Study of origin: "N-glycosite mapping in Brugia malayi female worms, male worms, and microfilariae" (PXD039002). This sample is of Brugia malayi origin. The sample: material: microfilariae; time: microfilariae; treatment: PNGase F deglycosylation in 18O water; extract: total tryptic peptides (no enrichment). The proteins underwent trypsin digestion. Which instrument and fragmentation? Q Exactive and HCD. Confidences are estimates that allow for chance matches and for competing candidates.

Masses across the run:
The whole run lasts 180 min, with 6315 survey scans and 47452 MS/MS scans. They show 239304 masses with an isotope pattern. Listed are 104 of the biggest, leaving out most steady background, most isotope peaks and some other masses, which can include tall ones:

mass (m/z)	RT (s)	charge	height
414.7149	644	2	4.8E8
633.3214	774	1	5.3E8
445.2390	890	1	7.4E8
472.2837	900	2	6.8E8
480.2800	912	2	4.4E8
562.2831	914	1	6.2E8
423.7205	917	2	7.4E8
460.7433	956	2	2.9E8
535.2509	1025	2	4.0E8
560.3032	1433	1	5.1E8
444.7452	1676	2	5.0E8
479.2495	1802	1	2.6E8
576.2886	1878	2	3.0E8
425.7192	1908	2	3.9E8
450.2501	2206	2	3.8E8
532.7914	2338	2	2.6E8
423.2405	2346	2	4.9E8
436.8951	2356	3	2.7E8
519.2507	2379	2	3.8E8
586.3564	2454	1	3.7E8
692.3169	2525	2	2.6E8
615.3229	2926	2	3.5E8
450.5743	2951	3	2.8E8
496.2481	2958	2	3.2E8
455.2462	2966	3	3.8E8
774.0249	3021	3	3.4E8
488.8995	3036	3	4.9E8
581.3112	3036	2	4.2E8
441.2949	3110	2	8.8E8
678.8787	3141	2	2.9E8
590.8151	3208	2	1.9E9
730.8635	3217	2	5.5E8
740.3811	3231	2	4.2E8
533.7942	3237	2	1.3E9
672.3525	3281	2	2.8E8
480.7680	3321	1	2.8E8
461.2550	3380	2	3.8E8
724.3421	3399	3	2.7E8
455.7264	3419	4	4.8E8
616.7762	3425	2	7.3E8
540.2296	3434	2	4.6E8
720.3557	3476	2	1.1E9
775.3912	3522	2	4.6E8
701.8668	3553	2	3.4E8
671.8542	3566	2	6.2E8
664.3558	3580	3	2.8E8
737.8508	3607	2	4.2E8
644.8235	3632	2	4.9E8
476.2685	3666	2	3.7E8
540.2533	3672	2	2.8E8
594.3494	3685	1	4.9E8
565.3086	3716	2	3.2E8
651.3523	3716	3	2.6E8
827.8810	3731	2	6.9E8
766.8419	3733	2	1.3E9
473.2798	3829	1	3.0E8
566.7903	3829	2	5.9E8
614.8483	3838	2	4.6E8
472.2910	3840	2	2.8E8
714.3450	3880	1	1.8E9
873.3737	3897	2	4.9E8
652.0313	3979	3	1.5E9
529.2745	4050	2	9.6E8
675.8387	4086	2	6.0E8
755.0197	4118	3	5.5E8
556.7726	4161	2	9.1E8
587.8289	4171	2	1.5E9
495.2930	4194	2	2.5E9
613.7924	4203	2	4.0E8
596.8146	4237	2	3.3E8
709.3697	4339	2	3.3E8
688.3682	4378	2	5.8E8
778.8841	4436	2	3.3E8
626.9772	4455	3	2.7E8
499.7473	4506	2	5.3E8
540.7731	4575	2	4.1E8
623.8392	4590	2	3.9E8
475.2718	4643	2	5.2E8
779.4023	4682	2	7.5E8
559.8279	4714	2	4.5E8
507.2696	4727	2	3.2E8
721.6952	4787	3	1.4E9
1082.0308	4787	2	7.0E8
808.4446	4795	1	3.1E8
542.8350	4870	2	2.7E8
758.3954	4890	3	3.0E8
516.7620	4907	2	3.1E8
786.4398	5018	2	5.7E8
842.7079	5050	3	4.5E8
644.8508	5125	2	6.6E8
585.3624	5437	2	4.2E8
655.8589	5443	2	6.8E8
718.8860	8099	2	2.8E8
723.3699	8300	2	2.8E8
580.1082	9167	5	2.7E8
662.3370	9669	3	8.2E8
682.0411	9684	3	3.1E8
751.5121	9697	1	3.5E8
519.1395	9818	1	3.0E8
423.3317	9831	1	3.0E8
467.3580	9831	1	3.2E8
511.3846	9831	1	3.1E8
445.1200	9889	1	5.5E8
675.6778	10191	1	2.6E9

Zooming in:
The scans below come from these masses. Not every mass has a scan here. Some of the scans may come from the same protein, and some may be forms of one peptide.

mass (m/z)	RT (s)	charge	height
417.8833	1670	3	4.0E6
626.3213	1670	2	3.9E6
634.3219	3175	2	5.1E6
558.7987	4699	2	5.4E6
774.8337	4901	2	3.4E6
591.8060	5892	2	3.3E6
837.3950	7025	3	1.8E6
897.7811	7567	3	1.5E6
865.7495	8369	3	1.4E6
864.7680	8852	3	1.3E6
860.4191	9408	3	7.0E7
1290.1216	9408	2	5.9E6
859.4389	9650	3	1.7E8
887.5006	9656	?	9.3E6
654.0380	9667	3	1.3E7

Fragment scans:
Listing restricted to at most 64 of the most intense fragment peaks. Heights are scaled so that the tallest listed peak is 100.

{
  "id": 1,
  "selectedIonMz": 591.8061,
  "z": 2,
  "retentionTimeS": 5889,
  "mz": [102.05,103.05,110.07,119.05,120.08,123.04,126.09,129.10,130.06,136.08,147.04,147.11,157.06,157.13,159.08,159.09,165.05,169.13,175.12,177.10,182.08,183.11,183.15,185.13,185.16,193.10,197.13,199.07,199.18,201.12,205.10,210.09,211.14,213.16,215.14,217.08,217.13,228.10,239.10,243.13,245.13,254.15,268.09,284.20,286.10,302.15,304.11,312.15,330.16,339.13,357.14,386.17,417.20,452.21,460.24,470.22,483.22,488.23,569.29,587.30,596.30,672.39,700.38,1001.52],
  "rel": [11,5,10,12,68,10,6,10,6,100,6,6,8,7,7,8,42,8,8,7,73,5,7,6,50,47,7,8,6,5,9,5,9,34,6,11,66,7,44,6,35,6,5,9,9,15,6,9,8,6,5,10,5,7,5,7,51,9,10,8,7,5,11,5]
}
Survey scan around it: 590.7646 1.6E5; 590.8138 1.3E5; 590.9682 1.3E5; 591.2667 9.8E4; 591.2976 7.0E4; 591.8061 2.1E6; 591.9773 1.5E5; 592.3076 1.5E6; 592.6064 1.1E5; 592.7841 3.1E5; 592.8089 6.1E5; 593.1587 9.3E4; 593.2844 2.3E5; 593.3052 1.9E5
First choice: VLASSELPFGY
Chance of being right: 99%
Other possibilities: none found
Interpreted peaks:
* 102.05 = imm E
* 120.08 = imm F
* 136.08 = imm Y
* 157.13 = int LA-28
* 159.08 = int AS
* 177.10 = int FG-28
* 182.08 = y1
* 183.15 = int LP-28
* 185.13 = int LA
* 185.16 = a2
* 199.07 = int SE-18
* 205.10 = int FG
* 211.14 = int LP
* 213.16 = b2
* 215.14 = int EL-28
* 217.08 = int SE
* 217.13 = int PF-28
* 239.10 = y2
* 243.13 = int EL
* 245.13 = int PF
* 284.20 = b3
* 286.10 = int SSE-18
* 302.15 = int PFG
* 304.11 = int SSE
* 312.15 = int SEL-18
* 330.16 = int SEL
* 386.17 = y3
* 417.20 = int SSEL
* 483.22 = y4
* 569.29 = b6-18
* 587.30 = b6
* 596.30 = y5
* 672.39 = a7
* 700.38 = b7
* 1001.52 = b10

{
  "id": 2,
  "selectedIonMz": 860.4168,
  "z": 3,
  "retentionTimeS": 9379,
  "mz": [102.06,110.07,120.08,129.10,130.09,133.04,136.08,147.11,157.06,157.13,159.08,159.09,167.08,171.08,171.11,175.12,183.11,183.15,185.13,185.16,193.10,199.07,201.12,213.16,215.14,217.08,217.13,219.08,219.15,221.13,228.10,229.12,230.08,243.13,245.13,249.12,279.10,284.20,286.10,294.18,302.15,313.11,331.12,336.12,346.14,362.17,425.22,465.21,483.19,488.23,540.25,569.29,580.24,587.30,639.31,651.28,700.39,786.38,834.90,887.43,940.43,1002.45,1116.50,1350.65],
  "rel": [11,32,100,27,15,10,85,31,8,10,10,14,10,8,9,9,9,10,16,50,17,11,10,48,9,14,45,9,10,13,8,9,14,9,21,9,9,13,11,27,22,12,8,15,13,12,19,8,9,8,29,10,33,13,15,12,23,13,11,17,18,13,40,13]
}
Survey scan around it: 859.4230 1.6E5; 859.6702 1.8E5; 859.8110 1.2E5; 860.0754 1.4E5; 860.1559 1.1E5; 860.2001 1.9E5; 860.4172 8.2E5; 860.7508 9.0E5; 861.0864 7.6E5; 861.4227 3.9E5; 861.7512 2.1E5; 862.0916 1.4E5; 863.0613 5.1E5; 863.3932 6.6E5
Against scan 1, this peptide measures about 1396.63 Da heavier. The peaks in common include scan 1's b2, b3, b6 and b7.
First choice: VLASSELPFGYDALNDTFVDMFK
Chance of being right: 99%
Other possibilities: none found
Interpreted peaks:
* 102.06 = imm E
* 120.08 = imm F
* 129.10 = y1-18
* 130.09 = y1-17
* 136.08 = imm Y
* 147.11 = y1
* 157.13 = int LA-28
* 159.08 = int AS
* 185.13 = int LA
* 185.16 = a2
* 199.07 = int SE-18
* 213.16 = b2
* 215.14 = int EL-28
* 217.08 = int SE
* 217.13 = int PF-28
* 221.13 = int TF-28
* 230.08 = int ND
* 243.13 = int EL
* 245.13 = int PF
* 249.12 = int TF
* 279.10 = int YD
* 284.20 = b3
* 294.18 = y2
* 302.15 = int PFG
* 313.11 = int NDT-18
* 331.12 = int NDT
* 336.12 = int GYD
* 346.14 = int VDM
* 362.17 = int FVD
* 425.22 = y3
* 465.21 = int PFGY
* 483.19 = int FGYD
* 540.25 = y4
* 569.29 = b6-18
* 580.24 = int PFGYD
* 587.30 = b6
* 639.31 = y5
* 651.28 = int PFGYDA
* 700.39 = b7
* 786.38 = y6
* 887.43 = y7
* 940.43 = y16^2
* 1002.45 = y8
* 1116.50 = y9
* 1350.65 = b13

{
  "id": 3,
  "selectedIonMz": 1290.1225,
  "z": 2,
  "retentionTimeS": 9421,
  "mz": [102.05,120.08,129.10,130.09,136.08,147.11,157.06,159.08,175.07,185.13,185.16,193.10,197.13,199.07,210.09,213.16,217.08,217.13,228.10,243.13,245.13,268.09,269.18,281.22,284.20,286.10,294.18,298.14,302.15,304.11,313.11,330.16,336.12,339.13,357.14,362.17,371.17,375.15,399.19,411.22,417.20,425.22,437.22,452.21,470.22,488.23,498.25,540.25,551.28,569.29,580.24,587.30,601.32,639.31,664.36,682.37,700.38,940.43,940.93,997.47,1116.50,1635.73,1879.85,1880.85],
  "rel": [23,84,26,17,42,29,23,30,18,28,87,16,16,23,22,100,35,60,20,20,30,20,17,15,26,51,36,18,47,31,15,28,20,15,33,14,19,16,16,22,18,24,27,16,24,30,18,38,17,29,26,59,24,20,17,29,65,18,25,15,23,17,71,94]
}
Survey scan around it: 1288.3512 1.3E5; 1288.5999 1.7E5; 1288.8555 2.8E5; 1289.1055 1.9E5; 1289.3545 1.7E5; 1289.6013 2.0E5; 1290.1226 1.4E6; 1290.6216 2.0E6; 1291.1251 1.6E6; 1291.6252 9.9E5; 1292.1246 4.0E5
The same neutral mass as scan 2, in a different charge state. Shared peaks include that scan's b7, y1, y2, y3, y4, y5, y9 and y16^2.
First choice: VLASSELPFGYDALNDTFVDMFK
Chance of being right: 99%
Other possibilities: none found
Interpreted peaks:
* 102.05 = imm E
* 120.08 = imm F
* 129.10 = y1-18
* 130.09 = y1-17
* 136.08 = imm Y
* 147.11 = y1
* 157.06 = int SS-18
* 159.08 = int AS
* 175.07 = int SS
* 185.13 = int LA
* 185.16 = a2
* 199.07 = int SE-18
* 213.16 = b2
* 217.08 = int SE
* 217.13 = int PF-28
* 243.13 = int EL
* 245.13 = int PF
* 284.20 = b3
* 286.10 = int SSE-18
* 294.18 = y2
* 302.15 = int PFG
* 304.11 = int SSE
* 330.16 = int SEL
* 336.12 = int GYD
* 362.17 = int FVD
* 375.15 = int ASSE
* 417.20 = int SSEL
* 425.22 = y3
* 540.25 = y4
* 569.29 = b6-18
* 580.24 = int PFGYD
* 587.30 = b6
* 639.31 = y5
* 682.37 = b7-18
* 700.38 = b7
* 940.43 = y16^2
* 940.93 = y16^2 13C
* 1116.50 = y9
* 1635.73 = y14
* 1879.85 = y16
* 1880.85 = y16 13C

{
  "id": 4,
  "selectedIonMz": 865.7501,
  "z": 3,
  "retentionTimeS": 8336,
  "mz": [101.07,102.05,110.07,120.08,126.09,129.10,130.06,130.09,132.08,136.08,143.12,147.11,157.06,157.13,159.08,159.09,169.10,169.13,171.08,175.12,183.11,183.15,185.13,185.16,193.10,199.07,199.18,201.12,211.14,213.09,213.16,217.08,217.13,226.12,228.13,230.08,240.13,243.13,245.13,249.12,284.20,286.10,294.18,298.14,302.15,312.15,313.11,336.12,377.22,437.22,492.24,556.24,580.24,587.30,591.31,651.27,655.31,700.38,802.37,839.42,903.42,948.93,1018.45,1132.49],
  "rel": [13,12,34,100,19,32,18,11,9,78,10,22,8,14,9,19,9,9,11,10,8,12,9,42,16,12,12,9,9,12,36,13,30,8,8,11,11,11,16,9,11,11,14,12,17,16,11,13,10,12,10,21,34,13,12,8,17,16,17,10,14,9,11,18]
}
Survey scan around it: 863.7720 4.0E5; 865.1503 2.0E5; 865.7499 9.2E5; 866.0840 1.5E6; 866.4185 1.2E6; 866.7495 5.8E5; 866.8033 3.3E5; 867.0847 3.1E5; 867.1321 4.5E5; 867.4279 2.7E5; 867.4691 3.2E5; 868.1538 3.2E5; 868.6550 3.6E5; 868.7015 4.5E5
Against scan 3, the neutral mass is about 16.00 Da heavier. The peaks in common include that scan's b2, b3, b6, b7, y1 and y2. Shifted by that mass: that scan's y4 to 556.24, y5 to 655.31, y9 to 1132.49.
First choice: VLASSELPFGYDALNDTFVDM(ox)FK
Chance of being right: 99%
Other possibilities: none found
Interpreted peaks:
* 102.05 = imm E
* 120.08 = imm F
* 129.10 = y1-18
* 130.09 = y1-17
* 136.08 = imm Y
* 147.11 = y1
* 157.13 = int LA-28
* 159.08 = int AS
* 183.15 = int LP-28
* 185.13 = int LA
* 185.16 = a2
* 199.07 = int SE-18
* 211.14 = int LP
* 213.16 = b2
* 217.08 = int SE
* 217.13 = int PF-28
* 228.13 = int LN
* 230.08 = int ND
* 243.13 = int EL
* 245.13 = int PF
* 249.12 = int TF
* 284.20 = b3
* 294.18 = y2
* 302.15 = int PFG
* 336.12 = int GYD
* 377.22 = y3-64
* 492.24 = y4-64
* 556.24 = y4
* 580.24 = int PFGYD
* 587.30 = b6
* 591.31 = y5-64
* 651.27 = int PFGYDA
* 655.31 = y5
* 700.38 = b7
* 802.37 = y6
* 839.42 = y7-64
* 903.42 = y7
* 1018.45 = y8
* 1132.49 = y9

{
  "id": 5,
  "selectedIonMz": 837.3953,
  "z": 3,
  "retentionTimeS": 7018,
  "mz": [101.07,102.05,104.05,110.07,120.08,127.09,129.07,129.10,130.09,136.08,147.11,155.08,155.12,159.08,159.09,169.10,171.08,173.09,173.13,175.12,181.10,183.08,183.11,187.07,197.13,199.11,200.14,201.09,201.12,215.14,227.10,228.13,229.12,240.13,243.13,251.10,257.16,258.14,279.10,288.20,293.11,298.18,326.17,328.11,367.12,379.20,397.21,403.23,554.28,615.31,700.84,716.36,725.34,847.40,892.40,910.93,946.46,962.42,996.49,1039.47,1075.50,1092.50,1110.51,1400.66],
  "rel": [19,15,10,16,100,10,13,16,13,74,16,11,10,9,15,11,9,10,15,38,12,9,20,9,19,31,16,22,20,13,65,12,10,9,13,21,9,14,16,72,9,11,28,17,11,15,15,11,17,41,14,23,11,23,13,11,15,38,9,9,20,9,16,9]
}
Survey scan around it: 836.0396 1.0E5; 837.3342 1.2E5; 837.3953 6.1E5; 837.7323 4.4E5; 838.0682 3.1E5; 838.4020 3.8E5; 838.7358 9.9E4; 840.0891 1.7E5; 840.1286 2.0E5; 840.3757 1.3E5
First choice: QVYEN(deam)GTVFAPEVLDMTPDDIR
Chance of being right: 90%
Other possibilities: none found
Interpreted peaks:
* 101.07 = a1
* 102.05 = imm E
* 104.05 = imm M
* 120.08 = imm F
* 136.08 = imm Y
* 159.08 = int GT
* 169.10 = int AP
* 173.13 = int TV-28
* 175.12 = y1
* 181.10 = int TP-18
* 183.11 = int TV-18
* 199.11 = int TP
* 200.14 = a2
* 201.12 = int TV
* 227.10 = int PE
* 228.13 = b2
* 229.12 = int EV
* 240.13 = int GTV-18
* 258.14 = int GTV
* 288.20 = y2
* 293.11 = int YE
* 326.17 = int PEV
* 328.11 = int PDD
* 397.21 = int APEV
* 403.23 = y3
* 554.28 = int PEVLD
* 615.31 = y5
* 700.84 = y12^2
* 716.36 = y6
* 847.40 = y7
* 892.40 = b8
* 962.42 = y8
* 1039.47 = b9
* 1075.50 = y9
* 1092.50 = b10-18
* 1110.51 = b10
* 1400.66 = y12

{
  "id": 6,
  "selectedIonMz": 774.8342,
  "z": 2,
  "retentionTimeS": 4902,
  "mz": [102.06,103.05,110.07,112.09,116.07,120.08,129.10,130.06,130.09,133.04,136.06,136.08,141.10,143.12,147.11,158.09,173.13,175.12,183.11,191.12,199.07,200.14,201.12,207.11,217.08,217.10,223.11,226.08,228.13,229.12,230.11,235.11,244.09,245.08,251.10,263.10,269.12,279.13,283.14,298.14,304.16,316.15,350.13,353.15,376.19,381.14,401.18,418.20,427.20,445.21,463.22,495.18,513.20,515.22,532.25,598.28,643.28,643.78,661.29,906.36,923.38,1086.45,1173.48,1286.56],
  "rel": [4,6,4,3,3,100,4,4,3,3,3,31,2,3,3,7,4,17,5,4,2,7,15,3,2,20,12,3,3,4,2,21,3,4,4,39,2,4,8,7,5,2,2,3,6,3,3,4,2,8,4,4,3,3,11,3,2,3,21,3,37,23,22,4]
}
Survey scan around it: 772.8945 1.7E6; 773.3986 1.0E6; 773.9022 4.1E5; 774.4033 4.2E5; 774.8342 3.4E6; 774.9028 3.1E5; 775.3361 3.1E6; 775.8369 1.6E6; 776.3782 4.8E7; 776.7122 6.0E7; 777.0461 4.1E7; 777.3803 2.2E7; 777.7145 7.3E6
First choice: FDLSYFDENNER
Chance of being right: 99%
Other possibilities: none found
Interpreted peaks:
* 102.06 = imm E
* 112.09 = imm R-17
* 120.08 = imm F
* 136.08 = imm Y
* 158.09 = y1-17
* 173.13 = int LS-28
* 175.12 = y1
* 183.11 = int LS-18
* 201.12 = int LS
* 217.08 = int DE-28
* 223.11 = int SY-28
* 226.08 = int EN-18
* 229.12 = int DL
* 235.11 = a2
* 244.09 = int EN
* 245.08 = int DE
* 251.10 = int SY
* 263.10 = b2
* 298.14 = int DLS-18
* 304.16 = y2
* 316.15 = int DLS
* 376.19 = b3
* 401.18 = y3-17
* 418.20 = y3
* 445.21 = b4-18
* 463.22 = b4
* 513.20 = int SYFD
* 515.22 = y4-17
* 532.25 = y4
* 643.28 = y5-18
* 643.78 = y10^2
* 661.29 = y5
* 906.36 = y7-17
* 923.38 = y7
* 1086.45 = y8
* 1173.48 = y9
* 1286.56 = y10

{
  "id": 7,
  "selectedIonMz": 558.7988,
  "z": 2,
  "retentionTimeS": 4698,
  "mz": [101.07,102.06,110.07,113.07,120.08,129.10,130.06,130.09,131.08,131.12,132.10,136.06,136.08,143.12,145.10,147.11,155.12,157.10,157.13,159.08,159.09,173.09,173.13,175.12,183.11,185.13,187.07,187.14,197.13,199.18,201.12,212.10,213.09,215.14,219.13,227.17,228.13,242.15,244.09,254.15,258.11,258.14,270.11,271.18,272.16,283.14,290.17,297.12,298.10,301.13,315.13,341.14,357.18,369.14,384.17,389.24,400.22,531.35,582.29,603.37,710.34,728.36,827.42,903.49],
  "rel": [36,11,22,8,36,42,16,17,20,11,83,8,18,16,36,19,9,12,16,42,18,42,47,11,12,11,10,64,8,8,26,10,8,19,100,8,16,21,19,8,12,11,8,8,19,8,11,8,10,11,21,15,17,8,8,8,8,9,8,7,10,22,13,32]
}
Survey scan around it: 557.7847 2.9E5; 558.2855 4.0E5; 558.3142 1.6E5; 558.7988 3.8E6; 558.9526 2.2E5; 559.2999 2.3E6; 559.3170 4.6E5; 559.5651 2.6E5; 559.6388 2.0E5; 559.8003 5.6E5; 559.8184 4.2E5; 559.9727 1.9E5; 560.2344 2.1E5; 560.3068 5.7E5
First choice: TALQDAAGVASL
Chance of being right: 85%
Other possibilities: none found
Interpreted peaks:
* 101.07 = imm Q
* 132.10 = y1
* 145.10 = a2
* 173.09 = b2
* 201.12 = y2-18
* 219.13 = y2
* 228.13 = int AGV
* 258.11 = int DAA
* 258.14 = int VAS
* 272.16 = y3-18
* 290.17 = y3
* 315.13 = int QDA
* 357.18 = int LQD
* 389.24 = y4
* 582.29 = b6-18
* 710.34 = b8-18
* 728.36 = b8
* 827.42 = b9

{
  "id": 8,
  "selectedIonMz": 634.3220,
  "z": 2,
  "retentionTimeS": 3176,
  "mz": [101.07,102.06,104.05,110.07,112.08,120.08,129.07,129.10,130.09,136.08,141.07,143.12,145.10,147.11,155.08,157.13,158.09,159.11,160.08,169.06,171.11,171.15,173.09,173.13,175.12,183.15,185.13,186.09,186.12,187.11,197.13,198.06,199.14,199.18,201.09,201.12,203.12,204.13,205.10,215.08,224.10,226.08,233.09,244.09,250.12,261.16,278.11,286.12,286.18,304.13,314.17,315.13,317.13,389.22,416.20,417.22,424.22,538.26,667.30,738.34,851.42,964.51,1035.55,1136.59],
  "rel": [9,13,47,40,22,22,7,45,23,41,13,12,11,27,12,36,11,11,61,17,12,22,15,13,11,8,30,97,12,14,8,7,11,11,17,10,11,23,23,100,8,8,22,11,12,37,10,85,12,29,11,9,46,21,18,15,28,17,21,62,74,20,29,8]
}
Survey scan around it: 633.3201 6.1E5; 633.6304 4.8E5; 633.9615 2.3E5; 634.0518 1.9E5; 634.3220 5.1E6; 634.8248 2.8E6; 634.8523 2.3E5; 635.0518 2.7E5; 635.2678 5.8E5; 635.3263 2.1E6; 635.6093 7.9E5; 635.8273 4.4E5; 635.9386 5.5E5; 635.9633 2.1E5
First choice: MTAILAENYGGK
Chance of being right: 99%
Other possibilities: none found
Interpreted peaks:
* 102.06 = imm E
* 104.05 = imm M
* 129.10 = y1-18
* 130.09 = y1-17
* 136.08 = imm Y
* 145.10 = int TA-28
* 147.11 = y1
* 155.08 = int TA-18
* 157.13 = int AI-28
* 173.09 = int TA
* 185.13 = int AI
* 186.12 = y2-18
* 187.11 = y2-17
* 201.09 = int AE
* 204.13 = y2
* 205.10 = a2
* 215.08 = b2-18
* 226.08 = int EN-18
* 233.09 = b2
* 244.09 = int EN
* 250.12 = int NY-28
* 261.16 = y3
* 278.11 = int NY
* 286.12 = b3-18
* 286.18 = int TAI
* 304.13 = b3
* 314.17 = int LAE
* 315.13 = int AEN
* 389.22 = a4
* 417.22 = b4
* 424.22 = y4
* 538.26 = y5
* 667.30 = y6
* 738.34 = y7
* 851.42 = y8
* 964.51 = y9
* 1035.55 = y10
* 1136.59 = y11

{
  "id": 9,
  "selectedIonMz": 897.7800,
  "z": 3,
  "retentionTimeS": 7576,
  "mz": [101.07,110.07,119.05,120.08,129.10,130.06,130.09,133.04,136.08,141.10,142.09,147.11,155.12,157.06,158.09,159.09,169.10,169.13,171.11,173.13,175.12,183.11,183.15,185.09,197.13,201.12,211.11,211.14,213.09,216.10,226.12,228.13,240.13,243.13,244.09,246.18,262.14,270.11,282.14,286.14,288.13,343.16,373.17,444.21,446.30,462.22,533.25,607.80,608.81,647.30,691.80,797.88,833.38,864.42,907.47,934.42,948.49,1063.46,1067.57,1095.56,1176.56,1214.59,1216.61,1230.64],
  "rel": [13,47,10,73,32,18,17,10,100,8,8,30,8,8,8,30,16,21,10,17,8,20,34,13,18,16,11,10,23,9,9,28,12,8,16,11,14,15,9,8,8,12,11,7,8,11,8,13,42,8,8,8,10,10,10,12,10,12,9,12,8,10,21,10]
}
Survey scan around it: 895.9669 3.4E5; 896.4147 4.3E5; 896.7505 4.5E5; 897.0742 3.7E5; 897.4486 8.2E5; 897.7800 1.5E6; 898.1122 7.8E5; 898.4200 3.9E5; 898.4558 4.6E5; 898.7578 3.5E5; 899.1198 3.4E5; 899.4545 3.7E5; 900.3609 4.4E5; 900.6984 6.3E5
First choice: LNLSTRPEVGYLGDIETWNAAEDK
Chance of being right: 99%
Other possibilities: none found
Interpreted peaks:
* 129.10 = y1-18
* 130.09 = y1-17
* 136.08 = imm Y
* 147.11 = y1
* 159.09 = imm W
* 211.11 = b2-17
* 228.13 = b2
* 262.14 = y2
* 286.14 = int EVG
* 373.17 = y3-18
* 444.21 = y4-18
* 462.22 = y4
* 533.25 = y5
* 647.30 = y6
* 833.38 = y7
* 934.42 = y8
* 1063.46 = y9
* 1067.57 = b10
* 1176.56 = y10
* 1230.64 = b11

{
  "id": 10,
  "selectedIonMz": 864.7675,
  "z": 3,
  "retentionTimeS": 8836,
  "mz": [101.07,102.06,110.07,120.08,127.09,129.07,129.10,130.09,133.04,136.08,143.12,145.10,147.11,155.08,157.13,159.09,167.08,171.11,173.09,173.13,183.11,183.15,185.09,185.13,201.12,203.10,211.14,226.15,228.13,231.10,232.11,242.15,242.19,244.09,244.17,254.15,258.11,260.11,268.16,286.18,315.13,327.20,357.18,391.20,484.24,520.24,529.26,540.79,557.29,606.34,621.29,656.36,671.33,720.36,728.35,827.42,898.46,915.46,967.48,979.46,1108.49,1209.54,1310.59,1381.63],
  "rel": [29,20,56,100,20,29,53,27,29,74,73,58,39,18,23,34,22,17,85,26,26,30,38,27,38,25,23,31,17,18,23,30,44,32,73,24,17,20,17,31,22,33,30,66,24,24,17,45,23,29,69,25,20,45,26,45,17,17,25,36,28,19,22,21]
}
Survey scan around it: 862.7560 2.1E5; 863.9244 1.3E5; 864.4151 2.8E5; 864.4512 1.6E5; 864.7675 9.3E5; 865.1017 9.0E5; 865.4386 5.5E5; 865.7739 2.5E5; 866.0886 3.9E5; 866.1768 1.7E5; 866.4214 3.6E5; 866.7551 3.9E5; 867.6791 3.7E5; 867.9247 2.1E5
Relative to scan 7, this peptide measures about 1475.70 Da heavier. Shared peaks include that scan's b2, b8 and b9.
First choice: TALQDAAGVASLLATTEC(cam)VVTEM(ox)PK
Chance of being right: 99%
Other possibilities: none found
Interpreted peaks:
* 101.07 = imm Q
* 102.06 = imm E
* 129.10 = y1-18
* 130.09 = y1-17
* 133.04 = imm C(cam)
* 145.10 = a2
* 147.11 = y1
* 155.08 = b2-18
* 173.09 = b2
* 226.15 = y2-18
* 228.13 = int AGV
* 244.17 = y2
* 258.11 = int DAA
* 268.16 = b3-18
* 286.18 = b3
* 315.13 = int QDA
* 327.20 = y3-64
* 357.18 = int LQD
* 391.20 = y3
* 520.24 = y4
* 529.26 = b5
* 557.29 = y5-64
* 621.29 = y5
* 656.36 = y6-64
* 671.33 = b7
* 720.36 = y6
* 728.35 = b8
* 827.42 = b9
* 898.46 = b10
* 915.46 = y8-64
* 967.48 = b11-18
* 979.46 = y8
* 1108.49 = y9
* 1209.54 = y10
* 1310.59 = y11
* 1381.63 = y12

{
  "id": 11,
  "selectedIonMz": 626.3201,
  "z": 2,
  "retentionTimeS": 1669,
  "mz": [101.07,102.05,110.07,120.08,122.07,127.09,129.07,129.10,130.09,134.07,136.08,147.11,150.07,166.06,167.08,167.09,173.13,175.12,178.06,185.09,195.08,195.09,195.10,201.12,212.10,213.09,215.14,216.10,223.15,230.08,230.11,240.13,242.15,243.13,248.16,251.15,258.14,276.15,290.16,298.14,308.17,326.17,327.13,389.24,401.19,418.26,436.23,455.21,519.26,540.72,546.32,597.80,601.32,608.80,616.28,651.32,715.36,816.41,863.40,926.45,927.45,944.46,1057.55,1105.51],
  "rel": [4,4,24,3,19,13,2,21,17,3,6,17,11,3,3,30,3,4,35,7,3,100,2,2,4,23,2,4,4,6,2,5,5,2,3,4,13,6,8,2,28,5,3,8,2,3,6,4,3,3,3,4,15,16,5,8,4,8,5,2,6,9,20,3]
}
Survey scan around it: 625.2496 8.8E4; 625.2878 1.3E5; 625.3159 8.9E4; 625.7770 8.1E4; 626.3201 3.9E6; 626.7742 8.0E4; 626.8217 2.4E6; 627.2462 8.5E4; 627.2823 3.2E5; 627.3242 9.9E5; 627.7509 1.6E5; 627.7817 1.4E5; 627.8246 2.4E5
First choice: GHLQTNPDLEK
Chance of being right: 99%
Other possibilities: none found
Interpreted peaks:
* 101.07 = imm Q
* 102.05 = imm E
* 110.07 = imm H
* 129.10 = y1-18
* 130.09 = y1-17
* 147.11 = y1
* 167.09 = a2
* 185.09 = int PD-28
* 195.09 = b2
* 212.10 = int NP
* 213.09 = int PD
* 215.14 = int LE-28
* 216.10 = int TN
* 223.15 = int HL-28
* 230.11 = int QT
* 242.15 = int LQ
* 243.13 = int LE
* 251.15 = int HL
* 258.14 = y2-18
* 276.15 = y2
* 290.16 = b3-18
* 308.17 = b3
* 326.17 = int PDL
* 327.13 = int NPD
* 389.24 = y3
* 436.23 = b4
* 455.21 = int PDLE
* 519.26 = b5-18
* 597.80 = y10^2
* 601.32 = y5
* 651.32 = b6
* 715.36 = y6
* 816.41 = y7
* 863.40 = b8
* 926.45 = y8-18
* 927.45 = y8-17
* 944.46 = y8
* 1057.55 = y9

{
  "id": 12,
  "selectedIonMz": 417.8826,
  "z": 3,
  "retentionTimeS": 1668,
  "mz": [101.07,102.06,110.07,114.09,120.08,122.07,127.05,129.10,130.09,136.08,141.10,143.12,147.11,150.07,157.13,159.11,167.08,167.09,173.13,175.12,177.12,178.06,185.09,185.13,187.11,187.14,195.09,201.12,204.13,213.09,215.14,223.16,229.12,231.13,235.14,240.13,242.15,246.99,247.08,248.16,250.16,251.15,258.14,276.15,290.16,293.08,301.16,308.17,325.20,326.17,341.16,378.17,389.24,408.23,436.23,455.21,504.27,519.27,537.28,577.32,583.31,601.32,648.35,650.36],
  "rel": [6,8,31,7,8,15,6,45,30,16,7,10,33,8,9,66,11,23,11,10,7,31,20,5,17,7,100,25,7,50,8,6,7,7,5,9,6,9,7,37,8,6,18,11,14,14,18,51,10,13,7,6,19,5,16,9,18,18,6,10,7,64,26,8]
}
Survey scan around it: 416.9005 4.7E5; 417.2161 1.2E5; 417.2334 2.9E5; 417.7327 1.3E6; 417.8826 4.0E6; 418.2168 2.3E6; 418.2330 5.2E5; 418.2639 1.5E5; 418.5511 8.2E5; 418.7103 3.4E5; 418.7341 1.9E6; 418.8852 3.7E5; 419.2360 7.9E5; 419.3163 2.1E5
The same neutral mass as scan 11, at another charge and at about the same time. The peaks in common include scan 11's b2, b3, b4, y1, y2, y3 and y5.
First choice: GHLQTNPDLEK
Chance of being right: 99%
Other possibilities: none found
Interpreted peaks:
* 101.07 = imm Q
* 102.06 = imm E
* 110.07 = imm H
* 129.10 = y1-18
* 130.09 = y1-17
* 147.11 = y1
* 167.09 = a2
* 185.09 = int PD-28
* 195.09 = b2
* 201.12 = int DL-28
* 213.09 = int PD
* 223.16 = int HL-28
* 229.12 = int DL
* 242.15 = int LQ
* 251.15 = int HL
* 258.14 = y2-18
* 276.15 = y2
* 290.16 = b3-18
* 301.16 = y5^2
* 308.17 = b3
* 326.17 = int PDL
* 389.24 = y3
* 408.23 = a4
* 436.23 = b4
* 455.21 = int PDLE
* 504.27 = y4
* 519.27 = b5-18
* 537.28 = b5
* 583.31 = y5-18
* 601.32 = y5

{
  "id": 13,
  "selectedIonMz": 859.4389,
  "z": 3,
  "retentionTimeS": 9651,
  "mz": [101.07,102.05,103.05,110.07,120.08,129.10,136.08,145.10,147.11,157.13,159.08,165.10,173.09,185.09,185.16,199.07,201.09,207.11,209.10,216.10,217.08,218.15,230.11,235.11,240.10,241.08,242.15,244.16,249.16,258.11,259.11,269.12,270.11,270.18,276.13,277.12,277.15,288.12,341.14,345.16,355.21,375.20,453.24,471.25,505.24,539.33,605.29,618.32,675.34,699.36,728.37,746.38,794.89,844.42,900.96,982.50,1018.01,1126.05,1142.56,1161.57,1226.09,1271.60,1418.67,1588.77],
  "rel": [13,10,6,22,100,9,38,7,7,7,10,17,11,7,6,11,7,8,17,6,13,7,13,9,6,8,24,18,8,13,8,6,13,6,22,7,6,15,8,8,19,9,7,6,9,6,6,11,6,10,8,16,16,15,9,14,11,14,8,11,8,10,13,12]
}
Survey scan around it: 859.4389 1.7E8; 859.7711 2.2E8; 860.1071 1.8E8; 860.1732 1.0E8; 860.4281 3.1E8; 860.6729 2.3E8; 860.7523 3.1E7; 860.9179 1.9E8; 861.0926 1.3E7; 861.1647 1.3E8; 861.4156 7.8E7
Relative to scan 10, the neutral mass is about 15.99 Da lighter. The peaks in common include scan 10's b2, y1 and y2. Moved by the same mass: that scan's y3 to 375.20, y5 to 605.29.
First choice: TALQDAAGVASLLATTEC(cam)VVTEMPK
Chance of being right: 90%
Other possibilities: none found
Interpreted peaks:
* 101.07 = imm Q
* 102.05 = imm E
* 129.10 = y1-18
* 145.10 = a2
* 147.11 = y1
* 173.09 = b2
* 244.16 = y2
* 375.20 = y3
* 605.29 = y5

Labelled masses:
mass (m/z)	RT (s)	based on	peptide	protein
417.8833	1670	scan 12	GHLQTNPDLEK	bma-rla-0
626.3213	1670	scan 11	GHLQTNPDLEK	bma-rla-0
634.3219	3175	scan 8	MTAILAENYGGK	bma-tars-1
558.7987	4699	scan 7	TALQDAAGVASL	bma-hsp-60
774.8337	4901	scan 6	FDLSYFDENNER	bma-tars-1
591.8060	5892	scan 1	VLASSELPFGY	bma-hsp-60
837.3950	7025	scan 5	QVYEN(deam)GTVFAPEVLDMTPDDIR	bma-rla-0
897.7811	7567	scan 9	LNLSTRPEVGYLGDIETWNAAEDK	bma-tars-1
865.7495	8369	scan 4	VLASSELPFGYDALNDTFVDM(ox)FK	bma-hsp-60
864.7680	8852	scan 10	TALQDAAGVASLLATTEC(cam)VVTEM(ox)PK	bma-hsp-60
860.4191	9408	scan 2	VLASSELPFGYDALNDTFVDMFK	bma-hsp-60
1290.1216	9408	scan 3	VLASSELPFGYDALNDTFVDMFK	bma-hsp-60
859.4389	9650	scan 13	TALQDAAGVASLLATTEC(cam)VVTEMPK	bma-hsp-60
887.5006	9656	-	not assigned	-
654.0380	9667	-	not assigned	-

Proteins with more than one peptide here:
- Scans 1, 2, 3, 4, 7, 10 and 13: 4 peptides of Heat shock protein 60 (bma-hsp-60, A0A0K0JMP9). These scans cover residues 492-514 and 526-550 of its 574 residues.
- Scans 5, 11 and 12: 2 peptides of 60S acidic ribosomal protein P0 (bma-rla-0, A0A0K0IYX6). These scans cover residues 67-77 and 191-212 of its 320 residues.
- Scans 6, 8 and 9: 3 peptides of threonine--tRNA ligase (bma-tars-1, A0A0H5S0T2). These scans cover residues 468-491, 544-555 and 572-583 of its 697 residues.